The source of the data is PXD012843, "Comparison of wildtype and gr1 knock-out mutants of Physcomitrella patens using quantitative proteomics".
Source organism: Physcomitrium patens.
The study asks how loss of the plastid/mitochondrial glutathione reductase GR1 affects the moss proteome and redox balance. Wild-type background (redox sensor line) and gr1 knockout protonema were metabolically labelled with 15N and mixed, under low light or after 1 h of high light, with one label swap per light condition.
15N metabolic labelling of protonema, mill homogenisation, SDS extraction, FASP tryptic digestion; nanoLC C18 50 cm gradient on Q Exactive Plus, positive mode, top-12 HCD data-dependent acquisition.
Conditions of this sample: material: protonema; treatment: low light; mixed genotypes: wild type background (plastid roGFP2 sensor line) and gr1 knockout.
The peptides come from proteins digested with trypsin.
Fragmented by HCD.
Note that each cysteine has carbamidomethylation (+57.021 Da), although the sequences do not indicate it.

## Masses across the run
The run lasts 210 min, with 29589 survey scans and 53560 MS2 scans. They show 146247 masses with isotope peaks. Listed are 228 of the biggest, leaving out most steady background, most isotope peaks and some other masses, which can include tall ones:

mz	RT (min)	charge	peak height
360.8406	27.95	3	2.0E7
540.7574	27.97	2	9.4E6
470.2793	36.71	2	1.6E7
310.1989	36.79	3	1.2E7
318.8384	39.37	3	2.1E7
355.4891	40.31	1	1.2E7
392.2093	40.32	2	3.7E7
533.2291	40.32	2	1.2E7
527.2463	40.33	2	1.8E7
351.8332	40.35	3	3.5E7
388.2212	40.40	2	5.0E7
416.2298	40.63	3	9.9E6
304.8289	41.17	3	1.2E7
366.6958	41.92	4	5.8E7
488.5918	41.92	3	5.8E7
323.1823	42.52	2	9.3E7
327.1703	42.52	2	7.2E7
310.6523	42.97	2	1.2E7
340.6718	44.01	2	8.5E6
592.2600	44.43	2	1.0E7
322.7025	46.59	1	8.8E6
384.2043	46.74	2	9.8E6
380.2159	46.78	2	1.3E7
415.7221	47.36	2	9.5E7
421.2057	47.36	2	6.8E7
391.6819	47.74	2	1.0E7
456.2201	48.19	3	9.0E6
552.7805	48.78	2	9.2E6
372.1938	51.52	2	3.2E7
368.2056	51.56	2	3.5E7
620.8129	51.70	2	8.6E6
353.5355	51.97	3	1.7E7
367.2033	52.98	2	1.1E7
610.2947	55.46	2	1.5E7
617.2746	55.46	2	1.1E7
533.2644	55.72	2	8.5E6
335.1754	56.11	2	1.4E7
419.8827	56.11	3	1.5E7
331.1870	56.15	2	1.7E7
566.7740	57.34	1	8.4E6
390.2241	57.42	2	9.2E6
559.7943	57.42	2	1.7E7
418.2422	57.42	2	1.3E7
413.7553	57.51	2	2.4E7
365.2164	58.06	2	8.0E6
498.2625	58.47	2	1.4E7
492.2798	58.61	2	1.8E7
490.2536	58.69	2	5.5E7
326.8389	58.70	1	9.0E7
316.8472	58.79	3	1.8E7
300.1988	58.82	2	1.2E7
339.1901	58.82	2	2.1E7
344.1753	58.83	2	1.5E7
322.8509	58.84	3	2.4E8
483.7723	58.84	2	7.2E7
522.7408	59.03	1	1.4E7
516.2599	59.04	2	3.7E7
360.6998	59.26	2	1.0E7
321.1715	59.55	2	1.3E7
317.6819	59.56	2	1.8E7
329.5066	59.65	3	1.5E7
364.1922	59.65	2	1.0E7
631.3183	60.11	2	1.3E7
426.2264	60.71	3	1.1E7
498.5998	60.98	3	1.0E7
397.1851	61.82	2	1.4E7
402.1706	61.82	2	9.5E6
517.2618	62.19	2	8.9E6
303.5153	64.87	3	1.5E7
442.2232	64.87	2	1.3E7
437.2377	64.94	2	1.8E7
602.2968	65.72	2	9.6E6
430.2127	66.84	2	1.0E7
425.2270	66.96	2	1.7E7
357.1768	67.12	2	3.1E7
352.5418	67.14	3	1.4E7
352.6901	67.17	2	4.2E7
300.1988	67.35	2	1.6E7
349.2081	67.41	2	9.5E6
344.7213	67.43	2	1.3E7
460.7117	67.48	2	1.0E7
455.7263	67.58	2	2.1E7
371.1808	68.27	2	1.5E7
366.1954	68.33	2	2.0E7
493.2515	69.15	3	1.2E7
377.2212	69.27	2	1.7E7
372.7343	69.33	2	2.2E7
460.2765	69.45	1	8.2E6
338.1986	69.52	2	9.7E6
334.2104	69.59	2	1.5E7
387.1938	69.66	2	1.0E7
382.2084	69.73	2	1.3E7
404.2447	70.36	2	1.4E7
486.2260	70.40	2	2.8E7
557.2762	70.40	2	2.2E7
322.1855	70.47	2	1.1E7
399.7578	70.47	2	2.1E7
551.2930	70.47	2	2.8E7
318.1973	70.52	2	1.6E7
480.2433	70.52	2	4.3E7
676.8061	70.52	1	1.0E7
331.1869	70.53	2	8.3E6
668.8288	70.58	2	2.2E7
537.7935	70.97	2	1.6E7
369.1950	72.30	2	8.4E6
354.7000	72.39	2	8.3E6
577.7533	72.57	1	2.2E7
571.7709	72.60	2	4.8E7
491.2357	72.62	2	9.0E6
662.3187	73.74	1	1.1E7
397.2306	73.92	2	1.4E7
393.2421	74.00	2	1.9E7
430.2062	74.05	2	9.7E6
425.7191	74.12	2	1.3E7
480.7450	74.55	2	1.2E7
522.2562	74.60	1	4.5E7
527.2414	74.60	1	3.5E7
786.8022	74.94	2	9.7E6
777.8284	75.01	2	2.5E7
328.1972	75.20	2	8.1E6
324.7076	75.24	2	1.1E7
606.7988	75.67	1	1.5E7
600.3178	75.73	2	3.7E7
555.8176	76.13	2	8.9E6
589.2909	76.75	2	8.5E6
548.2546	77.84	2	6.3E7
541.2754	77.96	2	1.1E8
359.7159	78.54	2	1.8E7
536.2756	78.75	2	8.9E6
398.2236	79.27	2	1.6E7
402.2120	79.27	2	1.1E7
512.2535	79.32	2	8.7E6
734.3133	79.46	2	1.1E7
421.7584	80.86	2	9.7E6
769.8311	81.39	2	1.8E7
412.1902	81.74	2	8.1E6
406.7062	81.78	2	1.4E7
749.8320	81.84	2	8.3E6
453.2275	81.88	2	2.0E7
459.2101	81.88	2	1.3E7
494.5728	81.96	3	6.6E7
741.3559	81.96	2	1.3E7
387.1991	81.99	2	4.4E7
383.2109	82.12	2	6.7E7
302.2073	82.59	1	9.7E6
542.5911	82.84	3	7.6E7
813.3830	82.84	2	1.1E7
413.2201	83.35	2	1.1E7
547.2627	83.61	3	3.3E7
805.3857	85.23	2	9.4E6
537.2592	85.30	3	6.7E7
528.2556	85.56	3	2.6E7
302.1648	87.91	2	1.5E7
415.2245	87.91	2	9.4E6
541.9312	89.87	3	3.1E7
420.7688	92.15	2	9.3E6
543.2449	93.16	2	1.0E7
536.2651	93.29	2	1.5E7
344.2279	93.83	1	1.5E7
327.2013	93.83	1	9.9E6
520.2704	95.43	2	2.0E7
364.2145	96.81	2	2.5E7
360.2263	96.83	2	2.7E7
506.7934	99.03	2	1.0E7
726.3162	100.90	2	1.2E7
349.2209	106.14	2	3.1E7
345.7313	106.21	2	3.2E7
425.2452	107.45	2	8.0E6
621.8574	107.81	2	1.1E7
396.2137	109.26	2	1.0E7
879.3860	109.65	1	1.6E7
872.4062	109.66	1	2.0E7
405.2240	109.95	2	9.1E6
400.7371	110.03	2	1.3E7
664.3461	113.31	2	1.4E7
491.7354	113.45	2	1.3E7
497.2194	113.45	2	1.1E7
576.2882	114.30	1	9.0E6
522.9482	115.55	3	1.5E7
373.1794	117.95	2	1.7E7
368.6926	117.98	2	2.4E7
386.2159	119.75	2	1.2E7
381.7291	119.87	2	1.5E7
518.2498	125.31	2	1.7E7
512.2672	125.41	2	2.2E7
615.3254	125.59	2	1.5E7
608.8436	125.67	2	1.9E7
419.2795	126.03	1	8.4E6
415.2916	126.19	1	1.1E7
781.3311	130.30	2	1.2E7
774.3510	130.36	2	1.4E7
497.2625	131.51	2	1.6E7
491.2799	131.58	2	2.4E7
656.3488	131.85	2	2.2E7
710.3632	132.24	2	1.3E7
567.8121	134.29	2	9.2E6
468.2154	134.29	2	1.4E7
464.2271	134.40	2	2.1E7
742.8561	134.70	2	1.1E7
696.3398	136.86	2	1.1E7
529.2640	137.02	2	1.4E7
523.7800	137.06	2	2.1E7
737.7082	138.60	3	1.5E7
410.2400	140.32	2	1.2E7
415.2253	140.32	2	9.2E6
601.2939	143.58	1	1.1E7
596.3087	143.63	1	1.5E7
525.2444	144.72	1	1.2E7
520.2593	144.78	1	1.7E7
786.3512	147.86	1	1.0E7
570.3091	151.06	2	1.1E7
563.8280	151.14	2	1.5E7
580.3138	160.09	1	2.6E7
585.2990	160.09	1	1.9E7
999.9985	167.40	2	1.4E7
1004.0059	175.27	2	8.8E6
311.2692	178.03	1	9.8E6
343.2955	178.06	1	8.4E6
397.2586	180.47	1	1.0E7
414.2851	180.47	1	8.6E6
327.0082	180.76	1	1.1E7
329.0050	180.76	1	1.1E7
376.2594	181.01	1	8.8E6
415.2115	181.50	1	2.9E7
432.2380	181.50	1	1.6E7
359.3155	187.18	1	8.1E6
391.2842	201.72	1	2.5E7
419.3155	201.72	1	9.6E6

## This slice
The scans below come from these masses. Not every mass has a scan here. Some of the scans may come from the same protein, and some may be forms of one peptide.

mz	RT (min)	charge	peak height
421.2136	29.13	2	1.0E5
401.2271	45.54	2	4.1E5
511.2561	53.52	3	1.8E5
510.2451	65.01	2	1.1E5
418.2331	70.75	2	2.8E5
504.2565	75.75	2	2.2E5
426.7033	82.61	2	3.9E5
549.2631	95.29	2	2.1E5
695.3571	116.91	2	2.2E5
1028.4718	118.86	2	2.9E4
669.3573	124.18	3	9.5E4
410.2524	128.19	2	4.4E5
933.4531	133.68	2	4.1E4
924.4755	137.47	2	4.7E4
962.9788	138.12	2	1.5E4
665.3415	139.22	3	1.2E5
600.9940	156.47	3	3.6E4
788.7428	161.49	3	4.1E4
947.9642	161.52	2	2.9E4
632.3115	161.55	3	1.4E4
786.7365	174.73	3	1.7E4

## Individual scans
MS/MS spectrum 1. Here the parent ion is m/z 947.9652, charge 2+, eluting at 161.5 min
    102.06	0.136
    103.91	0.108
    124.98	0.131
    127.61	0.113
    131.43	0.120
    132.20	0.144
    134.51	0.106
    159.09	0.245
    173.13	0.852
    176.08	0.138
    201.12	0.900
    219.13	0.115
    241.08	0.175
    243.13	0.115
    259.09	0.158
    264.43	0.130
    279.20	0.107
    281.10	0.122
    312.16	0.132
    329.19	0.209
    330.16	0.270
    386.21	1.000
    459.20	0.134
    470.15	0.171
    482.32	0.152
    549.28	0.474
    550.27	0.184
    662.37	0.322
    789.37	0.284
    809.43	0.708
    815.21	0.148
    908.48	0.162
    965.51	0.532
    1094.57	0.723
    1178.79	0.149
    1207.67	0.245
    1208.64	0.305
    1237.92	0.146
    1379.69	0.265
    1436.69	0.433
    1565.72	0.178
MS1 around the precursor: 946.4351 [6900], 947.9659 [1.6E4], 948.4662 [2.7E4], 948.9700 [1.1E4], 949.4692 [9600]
ID: SLEEGGDIEGVFLYGPGR [99%]
Protein: carotenoid 9,10-dioxygenase (LOC112275097, A9RJA4)
Fragment assignments:
    102.06	0.136 = Imm-E
    103.91	0.108 = ?
    124.98	0.131 = ?
    127.61	0.113 = ?
    131.43	0.120 = ?
    132.20	0.144 = ?
    134.51	0.106 = ?
    159.09	0.245 = ?
    173.13	0.852 = a2
    176.08	0.138 = ?
    201.12	0.900 = b2
    219.13	0.115 = ?
    241.08	0.175 = internal-EE-H2O
    243.13	0.115 = internal-LE
    259.09	0.158 = internal-EE
    264.43	0.130 = ?
    279.20	0.107 = ?
    281.10	0.122 = ?
    312.16	0.132 = b3-H2O
    329.19	0.209 = y3
    330.16	0.270 = b3
    386.21	1.000 = y4
    459.20	0.134 = ?
    470.15	0.171 = ?
    482.32	0.152 = ?
    549.28	0.474 = y5
    550.27	0.184 = ?
    662.37	0.322 = y6
    789.37	0.284 = ?
    809.43	0.708 = y7
    815.21	0.148 = ?
    908.48	0.162 = ?
    965.51	0.532 = y9
    1094.57	0.723 = y10
    1178.79	0.149 = ?
    1207.67	0.245 = y11
    1208.64	0.305 = ?
    1237.92	0.146 = ?
    1379.69	0.265 = y13
    1436.69	0.433 = y14
    1565.72	0.178 = ?

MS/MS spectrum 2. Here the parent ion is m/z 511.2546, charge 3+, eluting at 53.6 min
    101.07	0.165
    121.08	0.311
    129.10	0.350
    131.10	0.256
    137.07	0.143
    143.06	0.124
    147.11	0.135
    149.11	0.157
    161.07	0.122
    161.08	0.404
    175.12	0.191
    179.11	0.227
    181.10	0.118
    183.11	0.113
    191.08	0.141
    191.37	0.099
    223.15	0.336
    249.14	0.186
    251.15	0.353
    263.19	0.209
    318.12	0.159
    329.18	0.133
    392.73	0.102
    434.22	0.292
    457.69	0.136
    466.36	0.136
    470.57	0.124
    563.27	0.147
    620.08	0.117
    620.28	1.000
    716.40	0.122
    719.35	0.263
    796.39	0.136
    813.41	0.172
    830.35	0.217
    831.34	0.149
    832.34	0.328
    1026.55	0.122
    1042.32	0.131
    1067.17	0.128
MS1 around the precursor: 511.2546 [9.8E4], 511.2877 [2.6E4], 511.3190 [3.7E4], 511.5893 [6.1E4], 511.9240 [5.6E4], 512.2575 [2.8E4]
ID: LKENEAQVGEVCR [90%]
Protein: MI domain-containing protein (LOC112294551, A0A2K1J4G9)
Fragment assignments:
    101.07	0.165 = Imm-Q
    121.08	0.311 = ?
    129.10	0.350 = ?
    131.10	0.256 = ?
    137.07	0.143 = ?
    143.06	0.124 = ?
    147.11	0.135 = ?
    149.11	0.157 = ?
    161.07	0.122 = ?
    161.08	0.404 = ?
    175.12	0.191 = y1
    179.11	0.227 = ?
    181.10	0.118 = ?
    183.11	0.113 = ?
    191.08	0.141 = ?
    191.37	0.099 = ?
    223.15	0.336 = ?
    249.14	0.186 = ?
    251.15	0.353 = ?
    263.19	0.209 = ?
    318.12	0.159 = y2-NH3
    329.18	0.133 = ?
    392.73	0.102 = ?
    434.22	0.292 = y3
    457.69	0.136 = ?
    466.36	0.136 = ?
    470.57	0.124 = ?
    563.27	0.147 = y4
    620.08	0.117 = ?
    620.28	1.000 = y5
    716.40	0.122 = ?
    719.35	0.263 = y6
    796.39	0.136 = b7-NH3
    813.41	0.172 = b7
    830.35	0.217 = ?
    831.34	0.149 = ?
    832.34	0.328 = ?
    1026.55	0.122 = ?
    1042.32	0.131 = ?
    1067.17	0.128 = ?

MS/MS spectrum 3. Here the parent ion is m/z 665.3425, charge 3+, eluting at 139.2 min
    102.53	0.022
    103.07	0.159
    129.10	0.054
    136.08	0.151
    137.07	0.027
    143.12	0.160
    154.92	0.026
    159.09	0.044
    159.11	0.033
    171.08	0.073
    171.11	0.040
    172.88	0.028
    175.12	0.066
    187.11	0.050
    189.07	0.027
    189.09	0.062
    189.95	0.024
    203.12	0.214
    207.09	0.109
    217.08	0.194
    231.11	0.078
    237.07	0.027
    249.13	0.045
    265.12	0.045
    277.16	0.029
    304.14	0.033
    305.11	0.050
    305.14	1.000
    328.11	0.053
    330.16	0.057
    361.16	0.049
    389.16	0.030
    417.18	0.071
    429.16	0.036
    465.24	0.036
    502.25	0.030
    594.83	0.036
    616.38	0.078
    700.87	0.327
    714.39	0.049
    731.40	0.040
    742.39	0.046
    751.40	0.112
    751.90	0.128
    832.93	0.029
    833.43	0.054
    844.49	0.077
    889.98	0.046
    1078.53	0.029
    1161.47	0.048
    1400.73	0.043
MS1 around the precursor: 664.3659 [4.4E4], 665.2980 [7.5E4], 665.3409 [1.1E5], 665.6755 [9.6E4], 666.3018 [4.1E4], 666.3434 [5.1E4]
ID: TDLYTPDDTKLDTGLGLR [99%]
Protein: Beta-fructofuranosidase (LOC112283601, A0A2K1KFF0)
Fragment assignments:
    102.53	0.022 = ?
    103.07	0.159 = ?
    129.10	0.054 = ?
    136.08	0.151 = Imm-Y
    137.07	0.027 = ?
    143.12	0.160 = ?
    154.92	0.026 = ?
    159.09	0.044 = ?
    159.11	0.033 = ?
    171.08	0.073 = ?
    171.11	0.040 = ?
    172.88	0.028 = ?
    175.12	0.066 = y1
    187.11	0.050 = ?
    189.07	0.027 = ?
    189.09	0.062 = a2
    189.95	0.024 = ?
    203.12	0.214 = ?
    207.09	0.109 = ?
    217.08	0.194 = b2
    231.11	0.078 = ?
    237.07	0.027 = ?
    249.13	0.045 = ?
    265.12	0.045 = ?
    277.16	0.029 = ?
    304.14	0.033 = ?
    305.11	0.050 = ?
    305.14	1.000 = ?
    328.11	0.053 = internal-PDD
    330.16	0.057 = b3
    361.16	0.049 = ?
    389.16	0.030 = ?
    417.18	0.071 = ?
    429.16	0.036 = internal-TPDD
    465.24	0.036 = ?
    502.25	0.030 = ?
    594.83	0.036 = y11++
    616.38	0.078 = y6
    700.87	0.327 = y13++
    714.39	0.049 = ?
    731.40	0.040 = y7
    742.39	0.046 = y14-H2O++
    751.40	0.112 = y14++
    751.90	0.128 = y14++ isotope
    832.93	0.029 = y15++
    833.43	0.054 = y15++ isotope
    844.49	0.077 = y8
    889.98	0.046 = ?
    1078.53	0.029 = ?
    1161.47	0.048 = ?
    1400.73	0.043 = y13

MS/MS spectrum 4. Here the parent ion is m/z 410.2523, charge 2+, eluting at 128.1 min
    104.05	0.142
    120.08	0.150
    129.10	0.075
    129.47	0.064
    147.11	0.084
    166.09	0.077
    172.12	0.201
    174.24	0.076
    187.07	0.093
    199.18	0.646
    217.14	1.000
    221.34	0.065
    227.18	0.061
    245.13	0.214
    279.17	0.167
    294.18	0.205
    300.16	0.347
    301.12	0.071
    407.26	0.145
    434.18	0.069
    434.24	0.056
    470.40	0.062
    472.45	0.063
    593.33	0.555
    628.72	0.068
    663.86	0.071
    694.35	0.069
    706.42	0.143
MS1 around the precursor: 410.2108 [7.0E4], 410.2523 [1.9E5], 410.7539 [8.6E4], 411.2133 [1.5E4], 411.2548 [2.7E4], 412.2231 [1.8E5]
ID: LIGELFK [98%]
Protein: MI domain-containing protein (LOC112294551, A0A2K1J4G9)
Fragment assignments:
    104.05	0.142 = ?
    120.08	0.150 = Imm-F
    129.10	0.075 = y1-H2O
    129.47	0.064 = ?
    147.11	0.084 = y1
    166.09	0.077 = ?
    172.12	0.201 = ?
    174.24	0.076 = ?
    187.07	0.093 = ?
    199.18	0.646 = a2
    217.14	1.000 = ?
    221.34	0.065 = ?
    227.18	0.061 = b2
    245.13	0.214 = ?
    279.17	0.167 = ?
    294.18	0.205 = y2
    300.16	0.347 = internal-IGE
    301.12	0.071 = ?
    407.26	0.145 = y3
    434.18	0.069 = ?
    434.24	0.056 = ?
    470.40	0.062 = ?
    472.45	0.063 = ?
    593.33	0.555 = y5
    628.72	0.068 = ?
    663.86	0.071 = ?
    694.35	0.069 = ?
    706.42	0.143 = y6

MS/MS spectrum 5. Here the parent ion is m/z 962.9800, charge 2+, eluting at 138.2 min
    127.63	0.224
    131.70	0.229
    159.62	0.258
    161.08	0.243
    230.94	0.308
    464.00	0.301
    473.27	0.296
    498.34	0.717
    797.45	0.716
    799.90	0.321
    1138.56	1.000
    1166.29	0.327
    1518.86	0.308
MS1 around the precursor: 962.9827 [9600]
ID: GQTQAMAVPEDPSDPLLR [60%]
Protein: Beta-fructofuranosidase (LOC112283601, A0A2K1KFF0), if the peptide is right
Fragment assignments:
    127.63	0.224 = ?
    131.70	0.229 = ?
    159.62	0.258 = ?
    161.08	0.243 = ?
    230.94	0.308 = ?
    464.00	0.301 = ?
    473.27	0.296 = ?
    498.34	0.717 = y4
    797.45	0.716 = y7
    799.90	0.321 = ?
    1138.56	1.000 = y10
    1166.29	0.327 = ?
    1518.86	0.308 = ?

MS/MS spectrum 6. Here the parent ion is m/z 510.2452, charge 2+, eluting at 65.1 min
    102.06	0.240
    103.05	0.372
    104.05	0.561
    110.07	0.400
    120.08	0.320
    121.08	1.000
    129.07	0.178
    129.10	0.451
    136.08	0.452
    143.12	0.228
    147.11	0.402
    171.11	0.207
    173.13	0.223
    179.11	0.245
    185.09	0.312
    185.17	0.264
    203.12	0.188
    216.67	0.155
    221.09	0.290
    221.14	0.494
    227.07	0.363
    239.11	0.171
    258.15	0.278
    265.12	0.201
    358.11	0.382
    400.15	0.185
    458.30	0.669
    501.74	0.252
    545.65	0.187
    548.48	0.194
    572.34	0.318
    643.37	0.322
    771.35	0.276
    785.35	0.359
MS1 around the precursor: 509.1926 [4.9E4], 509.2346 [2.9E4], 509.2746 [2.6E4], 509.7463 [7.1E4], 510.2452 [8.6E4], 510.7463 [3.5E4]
ID: no peptide assigned

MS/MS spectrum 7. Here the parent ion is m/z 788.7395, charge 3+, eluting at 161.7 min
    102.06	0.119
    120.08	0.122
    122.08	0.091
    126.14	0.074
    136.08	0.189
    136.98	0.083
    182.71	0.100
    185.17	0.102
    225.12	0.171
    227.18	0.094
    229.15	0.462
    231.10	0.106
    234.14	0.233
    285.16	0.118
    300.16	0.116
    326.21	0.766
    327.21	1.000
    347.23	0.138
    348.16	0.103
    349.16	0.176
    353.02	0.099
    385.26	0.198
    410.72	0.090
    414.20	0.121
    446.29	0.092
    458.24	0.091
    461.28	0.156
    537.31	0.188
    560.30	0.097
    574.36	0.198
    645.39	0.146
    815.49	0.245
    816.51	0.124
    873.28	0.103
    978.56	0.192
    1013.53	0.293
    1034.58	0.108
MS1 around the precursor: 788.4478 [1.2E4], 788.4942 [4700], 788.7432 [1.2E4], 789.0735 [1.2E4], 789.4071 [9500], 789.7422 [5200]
ID: TEEEALALANDTQYGLAGAVISK [90%]
Protein: Aldehyde dehydrogenase domain-containing protein (LOC112282775, A0A2K1KKP5)
Fragment assignments:
    102.06	0.119 = Imm-E
    120.08	0.122 = ?
    122.08	0.091 = ?
    126.14	0.074 = ?
    136.08	0.189 = Imm-Y
    136.98	0.083 = ?
    182.71	0.100 = ?
    185.17	0.102 = ?
    225.12	0.171 = ?
    227.18	0.094 = ?
    229.15	0.462 = ?
    231.10	0.106 = b2
    234.14	0.233 = y2
    285.16	0.118 = ?
    300.16	0.116 = ?
    326.21	0.766 = ?
    327.21	1.000 = ?
    347.23	0.138 = y3
    348.16	0.103 = ?
    349.16	0.176 = ?
    353.02	0.099 = ?
    385.26	0.198 = ?
    410.72	0.090 = ?
    414.20	0.121 = internal-LAND
    446.29	0.092 = y4
    458.24	0.091 = ?
    461.28	0.156 = ?
    537.31	0.188 = ?
    560.30	0.097 = ?
    574.36	0.198 = y6
    645.39	0.146 = y7
    815.49	0.245 = y9
    816.51	0.124 = ?
    873.28	0.103 = ?
    978.56	0.192 = y10
    1013.53	0.293 = ?
    1034.58	0.108 = ?

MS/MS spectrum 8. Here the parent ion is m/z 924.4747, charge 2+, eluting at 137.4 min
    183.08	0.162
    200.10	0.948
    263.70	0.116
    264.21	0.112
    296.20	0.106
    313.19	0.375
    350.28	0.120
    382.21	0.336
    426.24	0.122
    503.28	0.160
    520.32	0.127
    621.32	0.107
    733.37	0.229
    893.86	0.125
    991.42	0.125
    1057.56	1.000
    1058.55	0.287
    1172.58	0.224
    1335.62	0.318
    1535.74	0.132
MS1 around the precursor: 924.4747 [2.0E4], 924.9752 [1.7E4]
ID: AQLSIYDPQVTEDQIK [90%]
Protein: UDP-glucose 6-dehydrogenase (LOC112275958, A9S5J4)
Fragment assignments:
    183.08	0.162 = b2-NH3
    200.10	0.948 = b2
    263.70	0.116 = ?
    264.21	0.112 = ?
    296.20	0.106 = ?
    313.19	0.375 = b3
    350.28	0.120 = ?
    382.21	0.336 = b4-H2O
    426.24	0.122 = ?
    503.28	0.160 = y4
    520.32	0.127 = ?
    621.32	0.107 = ?
    733.37	0.229 = y6
    893.86	0.125 = ?
    991.42	0.125 = ?
    1057.56	1.000 = y9
    1058.55	0.287 = ?
    1172.58	0.224 = y10
    1335.62	0.318 = y11
    1535.74	0.132 = y13

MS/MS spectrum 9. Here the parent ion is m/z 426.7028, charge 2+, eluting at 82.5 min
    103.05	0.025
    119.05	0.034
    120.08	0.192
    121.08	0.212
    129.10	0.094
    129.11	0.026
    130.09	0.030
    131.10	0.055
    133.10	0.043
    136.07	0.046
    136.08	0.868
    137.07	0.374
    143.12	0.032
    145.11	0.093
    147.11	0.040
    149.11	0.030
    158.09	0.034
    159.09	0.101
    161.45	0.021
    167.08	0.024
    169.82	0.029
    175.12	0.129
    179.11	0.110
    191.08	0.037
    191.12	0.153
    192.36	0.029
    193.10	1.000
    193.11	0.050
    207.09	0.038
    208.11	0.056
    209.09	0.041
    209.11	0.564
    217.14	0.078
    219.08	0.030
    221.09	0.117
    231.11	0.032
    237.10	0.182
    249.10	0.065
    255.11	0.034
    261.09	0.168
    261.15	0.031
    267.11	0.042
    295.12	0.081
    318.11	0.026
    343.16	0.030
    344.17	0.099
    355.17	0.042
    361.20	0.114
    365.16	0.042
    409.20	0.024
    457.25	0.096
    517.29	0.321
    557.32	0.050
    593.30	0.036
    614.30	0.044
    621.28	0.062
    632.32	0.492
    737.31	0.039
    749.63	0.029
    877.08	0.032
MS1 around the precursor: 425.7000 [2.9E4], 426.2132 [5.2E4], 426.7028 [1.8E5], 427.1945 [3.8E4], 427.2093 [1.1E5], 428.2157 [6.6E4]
ID: GYDGVWR [70%]
Protein: Beta-fructofuranosidase (LOC112283601, A0A2K1KFF0), if the peptide is right
Fragment assignments:
    103.05	0.025 = ?
    119.05	0.034 = ?
    120.08	0.192 = ?
    121.08	0.212 = ?
    129.10	0.094 = ?
    129.11	0.026 = ?
    130.09	0.030 = ?
    131.10	0.055 = ?
    133.10	0.043 = ?
    136.07	0.046 = ?
    136.08	0.868 = Imm-Y
    137.07	0.374 = ?
    143.12	0.032 = ?
    145.11	0.093 = ?
    147.11	0.040 = ?
    149.11	0.030 = ?
    158.09	0.034 = y1-NH3
    159.09	0.101 = Imm-W
    161.45	0.021 = ?
    167.08	0.024 = ?
    169.82	0.029 = ?
    175.12	0.129 = y1
    179.11	0.110 = ?
    191.08	0.037 = ?
    191.12	0.153 = ?
    192.36	0.029 = ?
    193.10	1.000 = a2
    193.11	0.050 = ?
    207.09	0.038 = ?
    208.11	0.056 = ?
    209.09	0.041 = ?
    209.11	0.564 = ?
    217.14	0.078 = ?
    219.08	0.030 = ?
    221.09	0.117 = b2
    231.11	0.032 = ?
    237.10	0.182 = ?
    249.10	0.065 = ?
    255.11	0.034 = ?
    261.09	0.168 = ?
    261.15	0.031 = ?
    267.11	0.042 = ?
    295.12	0.081 = ?
    318.11	0.026 = b3-H2O
    343.16	0.030 = ?
    344.17	0.099 = y2-NH3
    355.17	0.042 = ?
    361.20	0.114 = y2
    365.16	0.042 = ?
    409.20	0.024 = ?
    457.25	0.096 = ?
    517.29	0.321 = y4
    557.32	0.050 = ?
    593.30	0.036 = ?
    614.30	0.044 = y5-H2O
    621.28	0.062 = ?
    632.32	0.492 = y5
    737.31	0.039 = ?
    749.63	0.029 = ?
    877.08	0.032 = ?

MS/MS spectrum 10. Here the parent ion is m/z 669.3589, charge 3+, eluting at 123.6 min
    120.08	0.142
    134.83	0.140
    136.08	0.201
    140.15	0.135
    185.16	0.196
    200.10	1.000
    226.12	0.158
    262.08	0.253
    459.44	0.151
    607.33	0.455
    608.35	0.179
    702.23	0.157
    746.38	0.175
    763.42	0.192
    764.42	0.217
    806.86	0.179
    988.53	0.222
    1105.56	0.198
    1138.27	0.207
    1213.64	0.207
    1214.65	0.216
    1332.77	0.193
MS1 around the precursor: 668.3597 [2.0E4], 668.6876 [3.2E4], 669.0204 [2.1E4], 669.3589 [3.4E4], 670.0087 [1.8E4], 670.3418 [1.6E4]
ID: AQLSIYDPQVTEDQIKR selected as M+2 [85%]
Protein: UDP-glucose 6-dehydrogenase (LOC112275958, A9S5J4)
Fragment assignments:
    120.08	0.142 = ?
    134.83	0.140 = ?
    136.08	0.201 = Imm-Y
    140.15	0.135 = ?
    185.16	0.196 = ?
    200.10	1.000 = b2
    226.12	0.158 = internal-PQ
    262.08	0.253 = ?
    459.44	0.151 = ?
    607.33	0.455 = y10++
    608.35	0.179 = ?
    702.23	0.157 = ?
    746.38	0.175 = y12++
    763.42	0.192 = ?
    764.42	0.217 = ?
    806.86	0.179 = ?
    988.53	0.222 = y8
    1105.56	0.198 = ?
    1138.27	0.207 = ?
    1213.64	0.207 = y10
    1214.65	0.216 = y10 isotope
    1332.77	0.193 = ?

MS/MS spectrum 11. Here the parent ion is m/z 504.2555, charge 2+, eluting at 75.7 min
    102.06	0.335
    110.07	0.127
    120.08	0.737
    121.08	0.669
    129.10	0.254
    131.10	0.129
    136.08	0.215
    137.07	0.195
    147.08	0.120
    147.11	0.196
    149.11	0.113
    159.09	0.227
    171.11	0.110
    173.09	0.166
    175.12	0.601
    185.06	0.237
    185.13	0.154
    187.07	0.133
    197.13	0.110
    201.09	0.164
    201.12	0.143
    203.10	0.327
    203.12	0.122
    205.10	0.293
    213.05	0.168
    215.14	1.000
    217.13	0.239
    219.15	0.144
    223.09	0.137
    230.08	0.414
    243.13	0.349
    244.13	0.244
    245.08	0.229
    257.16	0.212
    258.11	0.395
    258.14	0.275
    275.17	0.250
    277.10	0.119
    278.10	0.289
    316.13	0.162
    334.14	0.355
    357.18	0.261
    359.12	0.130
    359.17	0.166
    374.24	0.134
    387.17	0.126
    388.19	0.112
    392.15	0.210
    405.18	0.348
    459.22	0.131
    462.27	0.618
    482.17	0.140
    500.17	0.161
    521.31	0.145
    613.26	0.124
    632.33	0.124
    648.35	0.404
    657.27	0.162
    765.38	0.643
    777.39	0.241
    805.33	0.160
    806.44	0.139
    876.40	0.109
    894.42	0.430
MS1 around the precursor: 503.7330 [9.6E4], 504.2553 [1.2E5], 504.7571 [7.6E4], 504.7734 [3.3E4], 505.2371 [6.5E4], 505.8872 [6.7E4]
ID: LEDEFVQK [99%]
Protein: a variant or close relative of MI domain-containing protein (LOC112294551, A0A2K1J4G9)
Fragment assignments:
    102.06	0.335 = Imm-E
    110.07	0.127 = ?
    120.08	0.737 = Imm-F
    121.08	0.669 = ?
    129.10	0.254 = y1-H2O
    131.10	0.129 = ?
    136.08	0.215 = ?
    137.07	0.195 = ?
    147.08	0.120 = ?
    147.11	0.196 = y1
    149.11	0.113 = ?
    159.09	0.227 = ?
    171.11	0.110 = ?
    173.09	0.166 = ?
    175.12	0.601 = ?
    185.06	0.237 = ?
    185.13	0.154 = ?
    187.07	0.133 = ?
    197.13	0.110 = ?
    201.09	0.164 = ?
    201.12	0.143 = ?
    203.10	0.327 = ?
    203.12	0.122 = ?
    205.10	0.293 = ?
    213.05	0.168 = ?
    215.14	1.000 = a2
    217.13	0.239 = ?
    219.15	0.144 = ?
    223.09	0.137 = ?
    230.08	0.414 = ?
    243.13	0.349 = b2
    244.13	0.244 = ?
    245.08	0.229 = ?
    257.16	0.212 = y2-H2O
    258.11	0.395 = ?
    258.14	0.275 = y2-NH3
    275.17	0.250 = y2
    277.10	0.119 = ?
    278.10	0.289 = ?
    316.13	0.162 = ?
    334.14	0.355 = ?
    357.18	0.261 = ?
    359.12	0.130 = ?
    359.17	0.166 = ?
    374.24	0.134 = y3
    387.17	0.126 = ?
    388.19	0.112 = ?
    392.15	0.210 = internal-DEF
    405.18	0.348 = ?
    459.22	0.131 = ?
    462.27	0.618 = ?
    482.17	0.140 = ?
    500.17	0.161 = ?
    521.31	0.145 = y4
    613.26	0.124 = ?
    632.33	0.124 = y5-H2O
    648.35	0.404 = ?
    657.27	0.162 = ?
    765.38	0.643 = y6
    777.39	0.241 = ?
    805.33	0.160 = ?
    806.44	0.139 = ?
    876.40	0.109 = y7-H2O
    894.42	0.430 = y7

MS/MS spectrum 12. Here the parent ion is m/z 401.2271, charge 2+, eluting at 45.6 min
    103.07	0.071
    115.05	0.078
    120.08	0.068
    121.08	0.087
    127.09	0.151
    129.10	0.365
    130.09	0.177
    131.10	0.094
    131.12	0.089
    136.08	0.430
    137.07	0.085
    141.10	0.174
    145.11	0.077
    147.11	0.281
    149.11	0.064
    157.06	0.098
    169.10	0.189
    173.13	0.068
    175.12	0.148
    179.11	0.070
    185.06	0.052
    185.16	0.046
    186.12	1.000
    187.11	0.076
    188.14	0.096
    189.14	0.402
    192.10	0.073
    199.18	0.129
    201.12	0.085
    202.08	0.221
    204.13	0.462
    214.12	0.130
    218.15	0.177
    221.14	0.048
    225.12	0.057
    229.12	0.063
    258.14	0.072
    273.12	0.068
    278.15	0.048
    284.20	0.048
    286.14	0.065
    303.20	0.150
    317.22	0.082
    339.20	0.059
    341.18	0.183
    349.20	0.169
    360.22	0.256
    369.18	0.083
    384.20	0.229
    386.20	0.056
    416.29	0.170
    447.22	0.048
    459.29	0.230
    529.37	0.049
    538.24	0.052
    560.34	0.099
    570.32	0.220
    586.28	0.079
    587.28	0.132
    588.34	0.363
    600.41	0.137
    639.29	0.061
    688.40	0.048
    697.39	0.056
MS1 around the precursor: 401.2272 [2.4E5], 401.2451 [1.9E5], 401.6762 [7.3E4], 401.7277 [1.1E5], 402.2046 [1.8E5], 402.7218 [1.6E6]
ID: NVEVGVGK [99%]
Protein: Beta-fructofuranosidase (LOC112283601, A0A2K1KFF0)
Fragment assignments:
    103.07	0.071 = ?
    115.05	0.078 = ?
    120.08	0.068 = ?
    121.08	0.087 = ?
    127.09	0.151 = ?
    129.10	0.365 = y1-H2O
    130.09	0.177 = y1-NH3
    131.10	0.094 = ?
    131.12	0.089 = ?
    136.08	0.430 = ?
    137.07	0.085 = ?
    141.10	0.174 = ?
    145.11	0.077 = ?
    147.11	0.281 = y1
    149.11	0.064 = ?
    157.06	0.098 = ?
    169.10	0.189 = ?
    173.13	0.068 = ?
    175.12	0.148 = ?
    179.11	0.070 = ?
    185.06	0.052 = ?
    185.16	0.046 = ?
    186.12	1.000 = a2
    187.11	0.076 = y2-NH3
    188.14	0.096 = ?
    189.14	0.402 = ?
    192.10	0.073 = ?
    199.18	0.129 = ?
    201.12	0.085 = ?
    202.08	0.221 = ?
    204.13	0.462 = y2
    214.12	0.130 = b2
    218.15	0.177 = ?
    221.14	0.048 = ?
    225.12	0.057 = ?
    229.12	0.063 = ?
    258.14	0.072 = ?
    273.12	0.068 = ?
    278.15	0.048 = ?
    284.20	0.048 = ?
    286.14	0.065 = internal-EVG
    303.20	0.150 = y3
    317.22	0.082 = ?
    339.20	0.059 = ?
    341.18	0.183 = ?
    349.20	0.169 = ?
    360.22	0.256 = y4
    369.18	0.083 = ?
    384.20	0.229 = ?
    386.20	0.056 = ?
    416.29	0.170 = ?
    447.22	0.048 = ?
    459.29	0.230 = y5
    529.37	0.049 = ?
    538.24	0.052 = ?
    560.34	0.099 = ?
    570.32	0.220 = y6-H2O
    586.28	0.079 = ?
    587.28	0.132 = ?
    588.34	0.363 = y6
    600.41	0.137 = ?
    639.29	0.061 = ?
    688.40	0.048 = ?
    697.39	0.056 = ?
Apparently also in the isolation window: SNAIVVAK (2+, m/z 401.24): b2 = 202.08; y2 = 218.15; b3 = 273.12; y3 = 317.22; b4 = 386.20; y4 = 416.29; y5 = 529.37; y6 = 600.41

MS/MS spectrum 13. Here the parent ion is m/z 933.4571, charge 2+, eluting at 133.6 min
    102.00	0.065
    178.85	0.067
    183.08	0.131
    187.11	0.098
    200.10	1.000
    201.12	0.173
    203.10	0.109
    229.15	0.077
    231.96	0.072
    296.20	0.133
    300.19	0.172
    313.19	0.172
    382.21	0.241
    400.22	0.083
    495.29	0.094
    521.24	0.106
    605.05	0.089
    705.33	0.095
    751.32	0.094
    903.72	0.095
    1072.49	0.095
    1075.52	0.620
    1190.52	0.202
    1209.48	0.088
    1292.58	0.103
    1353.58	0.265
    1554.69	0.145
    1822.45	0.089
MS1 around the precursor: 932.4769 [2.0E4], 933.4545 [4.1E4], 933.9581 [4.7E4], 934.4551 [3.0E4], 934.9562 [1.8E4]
ID: AQISIYDPQVTEDQMK [99%]
Protein: a variant or close relative of UDP-glucose 6-dehydrogenase (LOC112275958, A9S5J4)
Fragment assignments:
    102.00	0.065 = ?
    178.85	0.067 = ?
    183.08	0.131 = b2-NH3
    187.11	0.098 = ?
    200.10	1.000 = b2
    201.12	0.173 = internal-IS
    203.10	0.109 = ?
    229.15	0.077 = ?
    231.96	0.072 = ?
    296.20	0.133 = ?
    300.19	0.172 = ?
    313.19	0.172 = b3
    382.21	0.241 = b4-H2O
    400.22	0.083 = b4
    495.29	0.094 = b5-H2O
    521.24	0.106 = y4
    605.05	0.089 = ?
    705.33	0.095 = ?
    751.32	0.094 = y6
    903.72	0.095 = ?
    1072.49	0.095 = ?
    1075.52	0.620 = y9
    1190.52	0.202 = y10
    1209.48	0.088 = ?
    1292.58	0.103 = ?
    1353.58	0.265 = y11
    1554.69	0.145 = ?
    1822.45	0.089 = ?

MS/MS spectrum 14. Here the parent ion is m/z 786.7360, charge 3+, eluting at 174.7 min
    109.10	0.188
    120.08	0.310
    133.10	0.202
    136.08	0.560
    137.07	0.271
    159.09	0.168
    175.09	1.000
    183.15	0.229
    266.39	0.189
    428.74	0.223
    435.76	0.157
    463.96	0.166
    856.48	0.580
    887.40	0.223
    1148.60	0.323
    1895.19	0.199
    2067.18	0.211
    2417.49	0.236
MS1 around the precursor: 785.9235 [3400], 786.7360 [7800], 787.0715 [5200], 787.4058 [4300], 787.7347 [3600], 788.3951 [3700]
ID: IAAWNSDELPIYEPGLDEVVK [60%]
Protein: UDP-glucose 6-dehydrogenase (LOC112275958, A9S5J4), if the peptide is right
Fragment assignments:
    109.10	0.188 = ?
    120.08	0.310 = ?
    133.10	0.202 = ?
    136.08	0.560 = Imm-Y
    137.07	0.271 = ?
    159.09	0.168 = Imm-W
    175.09	1.000 = ?
    183.15	0.229 = ?
    266.39	0.189 = ?
    428.74	0.223 = y8++
    435.76	0.157 = ?
    463.96	0.166 = ?
    856.48	0.580 = y8
    887.40	0.223 = b8
    1148.60	0.323 = y10
    1895.19	0.199 = ?
    2067.18	0.211 = ?
    2417.49	0.236 = ?

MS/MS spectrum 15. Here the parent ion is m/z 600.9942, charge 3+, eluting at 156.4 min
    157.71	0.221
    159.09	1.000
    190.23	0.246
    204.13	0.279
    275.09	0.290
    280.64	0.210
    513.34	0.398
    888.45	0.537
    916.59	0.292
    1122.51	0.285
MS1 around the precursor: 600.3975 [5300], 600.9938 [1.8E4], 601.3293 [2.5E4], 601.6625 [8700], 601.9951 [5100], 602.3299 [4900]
ID: RGLFIDGEWVDPVLGK [60%]
Protein: Aldehyde dehydrogenase domain-containing protein (LOC112282775, A0A2K1KKP5), if the peptide is right
Fragment assignments:
    157.71	0.221 = ?
    159.09	1.000 = Imm-W
    190.23	0.246 = ?
    204.13	0.279 = y2
    275.09	0.290 = ?
    280.64	0.210 = ?
    513.34	0.398 = y5
    888.45	0.537 = b8
    916.59	0.292 = ?
    1122.51	0.285 = ?

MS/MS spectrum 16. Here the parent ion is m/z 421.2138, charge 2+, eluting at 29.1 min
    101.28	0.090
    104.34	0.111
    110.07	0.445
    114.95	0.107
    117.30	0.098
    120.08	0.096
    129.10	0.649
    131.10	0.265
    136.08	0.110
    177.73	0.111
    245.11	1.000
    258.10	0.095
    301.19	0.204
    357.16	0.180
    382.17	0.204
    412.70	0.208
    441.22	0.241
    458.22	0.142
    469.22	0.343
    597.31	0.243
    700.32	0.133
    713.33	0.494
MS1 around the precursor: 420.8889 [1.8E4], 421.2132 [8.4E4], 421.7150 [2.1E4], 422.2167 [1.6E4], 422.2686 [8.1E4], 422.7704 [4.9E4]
ID: KPSFHPE [90%]
Protein: MI domain-containing protein (LOC112294551, A0A2K1J4G9)
Fragment assignments:
    101.28	0.090 = ?
    104.34	0.111 = ?
    110.07	0.445 = Imm-H
    114.95	0.107 = ?
    117.30	0.098 = ?
    120.08	0.096 = Imm-F
    129.10	0.649 = ?
    131.10	0.265 = ?
    136.08	0.110 = ?
    177.73	0.111 = ?
    245.11	1.000 = y2
    258.10	0.095 = ?
    301.19	0.204 = ?
    357.16	0.180 = y6++
    382.17	0.204 = y3
    412.70	0.208 = parent-NH3++
    441.22	0.241 = ?
    458.22	0.142 = ?
    469.22	0.343 = internal-PSFH
    597.31	0.243 = b5
    700.32	0.133 = ?
    713.33	0.494 = y6

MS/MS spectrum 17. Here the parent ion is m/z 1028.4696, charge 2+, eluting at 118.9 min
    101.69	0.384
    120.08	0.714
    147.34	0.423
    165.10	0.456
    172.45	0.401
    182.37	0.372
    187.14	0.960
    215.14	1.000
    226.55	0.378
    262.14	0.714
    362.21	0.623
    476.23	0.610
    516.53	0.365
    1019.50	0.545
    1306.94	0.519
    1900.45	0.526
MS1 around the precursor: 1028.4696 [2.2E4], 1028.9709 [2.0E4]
ID: TLFCGDQSQSSLQQDVDK [90%]
Protein: Beta-fructofuranosidase (LOC112283601, A0A2K1KFF0)
Fragment assignments:
    101.69	0.384 = ?
    120.08	0.714 = Imm-F
    147.34	0.423 = ?
    165.10	0.456 = ?
    172.45	0.401 = ?
    182.37	0.372 = ?
    187.14	0.960 = a2
    215.14	1.000 = b2
    226.55	0.378 = ?
    262.14	0.714 = y2
    362.21	0.623 = b3
    476.23	0.610 = y4
    516.53	0.365 = ?
    1019.50	0.545 = y9
    1306.94	0.519 = ?
    1900.45	0.526 = ?

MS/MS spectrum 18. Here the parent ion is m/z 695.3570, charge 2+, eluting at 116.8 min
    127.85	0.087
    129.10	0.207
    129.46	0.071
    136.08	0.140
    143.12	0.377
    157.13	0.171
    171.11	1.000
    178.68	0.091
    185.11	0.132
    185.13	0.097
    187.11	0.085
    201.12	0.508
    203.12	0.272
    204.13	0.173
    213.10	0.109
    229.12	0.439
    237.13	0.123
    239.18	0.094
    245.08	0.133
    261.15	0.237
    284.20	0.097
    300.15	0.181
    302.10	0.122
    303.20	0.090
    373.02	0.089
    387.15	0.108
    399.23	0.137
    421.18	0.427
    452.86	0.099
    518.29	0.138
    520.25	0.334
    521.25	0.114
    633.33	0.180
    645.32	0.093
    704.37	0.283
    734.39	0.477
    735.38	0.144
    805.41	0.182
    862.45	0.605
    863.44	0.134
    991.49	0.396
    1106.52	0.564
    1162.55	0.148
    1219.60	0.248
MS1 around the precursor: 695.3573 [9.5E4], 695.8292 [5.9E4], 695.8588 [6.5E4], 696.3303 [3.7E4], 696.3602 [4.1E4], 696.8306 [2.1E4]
ID: VALDEGATLVCGGK [99%]
Protein: Aldehyde dehydrogenase domain-containing protein (LOC112282775, A0A2K1KKP5)
Fragment assignments:
    127.85	0.087 = ?
    129.10	0.207 = y1-H2O
    129.46	0.071 = ?
    136.08	0.140 = ?
    143.12	0.377 = a2
    157.13	0.171 = internal-AL-CO
    171.11	1.000 = b2
    178.68	0.091 = ?
    185.11	0.132 = ?
    185.13	0.097 = internal-AL
    187.11	0.085 = y2-NH3
    201.12	0.508 = internal-LD-CO
    203.12	0.272 = ?
    204.13	0.173 = y2
    213.10	0.109 = ?
    229.12	0.439 = internal-LD
    237.13	0.123 = ?
    239.18	0.094 = ?
    245.08	0.133 = internal-DE
    261.15	0.237 = y3
    284.20	0.097 = b3
    300.15	0.181 = internal-ALD
    302.10	0.122 = ?
    303.20	0.090 = ?
    373.02	0.089 = ?
    387.15	0.108 = ?
    399.23	0.137 = b4
    421.18	0.427 = y4
    452.86	0.099 = ?
    518.29	0.138 = ?
    520.25	0.334 = y5
    521.25	0.114 = ?
    633.33	0.180 = y6
    645.32	0.093 = ?
    704.37	0.283 = ?
    734.39	0.477 = y7
    735.38	0.144 = ?
    805.41	0.182 = y8
    862.45	0.605 = y9
    863.44	0.134 = ?
    991.49	0.396 = y10
    1106.52	0.564 = y11
    1162.55	0.148 = ?
    1219.60	0.248 = y12

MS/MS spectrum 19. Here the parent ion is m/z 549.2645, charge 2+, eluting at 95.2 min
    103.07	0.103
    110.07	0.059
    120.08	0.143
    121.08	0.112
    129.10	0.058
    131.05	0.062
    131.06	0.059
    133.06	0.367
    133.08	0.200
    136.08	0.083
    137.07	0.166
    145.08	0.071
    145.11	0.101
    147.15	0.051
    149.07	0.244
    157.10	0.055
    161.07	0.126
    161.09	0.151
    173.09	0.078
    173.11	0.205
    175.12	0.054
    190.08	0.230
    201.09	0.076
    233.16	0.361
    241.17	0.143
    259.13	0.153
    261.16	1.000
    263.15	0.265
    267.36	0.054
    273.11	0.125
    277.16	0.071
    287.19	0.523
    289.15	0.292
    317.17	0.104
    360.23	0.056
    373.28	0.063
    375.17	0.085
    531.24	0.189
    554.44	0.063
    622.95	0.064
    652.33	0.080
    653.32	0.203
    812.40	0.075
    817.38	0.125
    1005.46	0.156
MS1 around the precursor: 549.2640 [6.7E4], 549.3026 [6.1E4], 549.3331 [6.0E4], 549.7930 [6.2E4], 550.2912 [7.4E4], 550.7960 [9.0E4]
ID: not identified

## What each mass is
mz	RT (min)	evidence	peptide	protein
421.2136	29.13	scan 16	KPSFHPE	MI domain-containing protein (A0A2K1J4G9)
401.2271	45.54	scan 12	NVEVGVGK	Beta-fructofuranosidase (A0A2K1KFF0)
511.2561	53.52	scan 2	LKENEAQVGEVCR	MI domain-containing protein (A0A2K1J4G9)
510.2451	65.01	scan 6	unknown	-
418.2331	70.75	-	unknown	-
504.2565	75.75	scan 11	LEDEFVQK	a variant or close relative of MI domain-containing protein (A0A2K1J4G9)
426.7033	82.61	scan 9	GYDGVWR (uncertain)	Beta-fructofuranosidase (A0A2K1KFF0), if the peptide is right
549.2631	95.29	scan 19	unknown	-
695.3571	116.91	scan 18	VALDEGATLVCGGK	Aldehyde dehydrogenase domain-containing protein (A0A2K1KKP5)
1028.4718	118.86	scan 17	TLFCGDQSQSSLQQDVDK	Beta-fructofuranosidase (A0A2K1KFF0)
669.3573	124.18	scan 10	AQLSIYDPQVTEDQIKR selected as M+2	UDP-glucose 6-dehydrogenase (A9S5J4)
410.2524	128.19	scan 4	LIGELFK	MI domain-containing protein (A0A2K1J4G9)
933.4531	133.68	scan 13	AQISIYDPQVTEDQMK	a variant or close relative of UDP-glucose 6-dehydrogenase (A9S5J4)
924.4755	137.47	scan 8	AQLSIYDPQVTEDQIK	UDP-glucose 6-dehydrogenase (A9S5J4)
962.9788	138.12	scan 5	GQTQAMAVPEDPSDPLLR (uncertain)	Beta-fructofuranosidase (A0A2K1KFF0), if the peptide is right
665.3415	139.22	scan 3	TDLYTPDDTKLDTGLGLR	Beta-fructofuranosidase (A0A2K1KFF0)
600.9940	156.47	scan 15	RGLFIDGEWVDPVLGK (uncertain)	Aldehyde dehydrogenase domain-containing protein (A0A2K1KKP5), if the peptide is right
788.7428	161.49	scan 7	TEEEALALANDTQYGLAGAVISK	Aldehyde dehydrogenase domain-containing protein (A0A2K1KKP5)
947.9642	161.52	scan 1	SLEEGGDIEGVFLYGPGR	carotenoid 9,10-dioxygenase (A9RJA4)
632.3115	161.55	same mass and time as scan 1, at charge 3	SLEEGGDIEGVFLYGPGR	carotenoid 9,10-dioxygenase (A9RJA4)
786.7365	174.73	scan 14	IAAWNSDELPIYEPGLDEVVK (uncertain)	UDP-glucose 6-dehydrogenase (A9S5J4), if the peptide is right

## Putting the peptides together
- Scans 2, 4, 11 and 16: 4 peptides of MI domain-containing protein (LOC112294551, A0A2K1J4G9) or of its close relatives.
- Scans 3, 12 and 17: 3 peptides of Beta-fructofuranosidase (LOC112283601, A0A2K1KFF0). These scans cover residues 311-328, 408-415 and 507-524 of its 608 residues. Scans 5 and 9 may belong here too.
- Scans 7 and 18: 2 peptides of Aldehyde dehydrogenase domain-containing protein (LOC112282775, A0A2K1KKP5). These scans cover residues 407-420 and 462-484 of its 559 residues. Scan 15 may belong here too.
- Scans 8, 10 and 13: 3 peptides of UDP-glucose 6-dehydrogenase (LOC112275958, A9S5J4) or of its close relatives. Scan 14 may belong here too.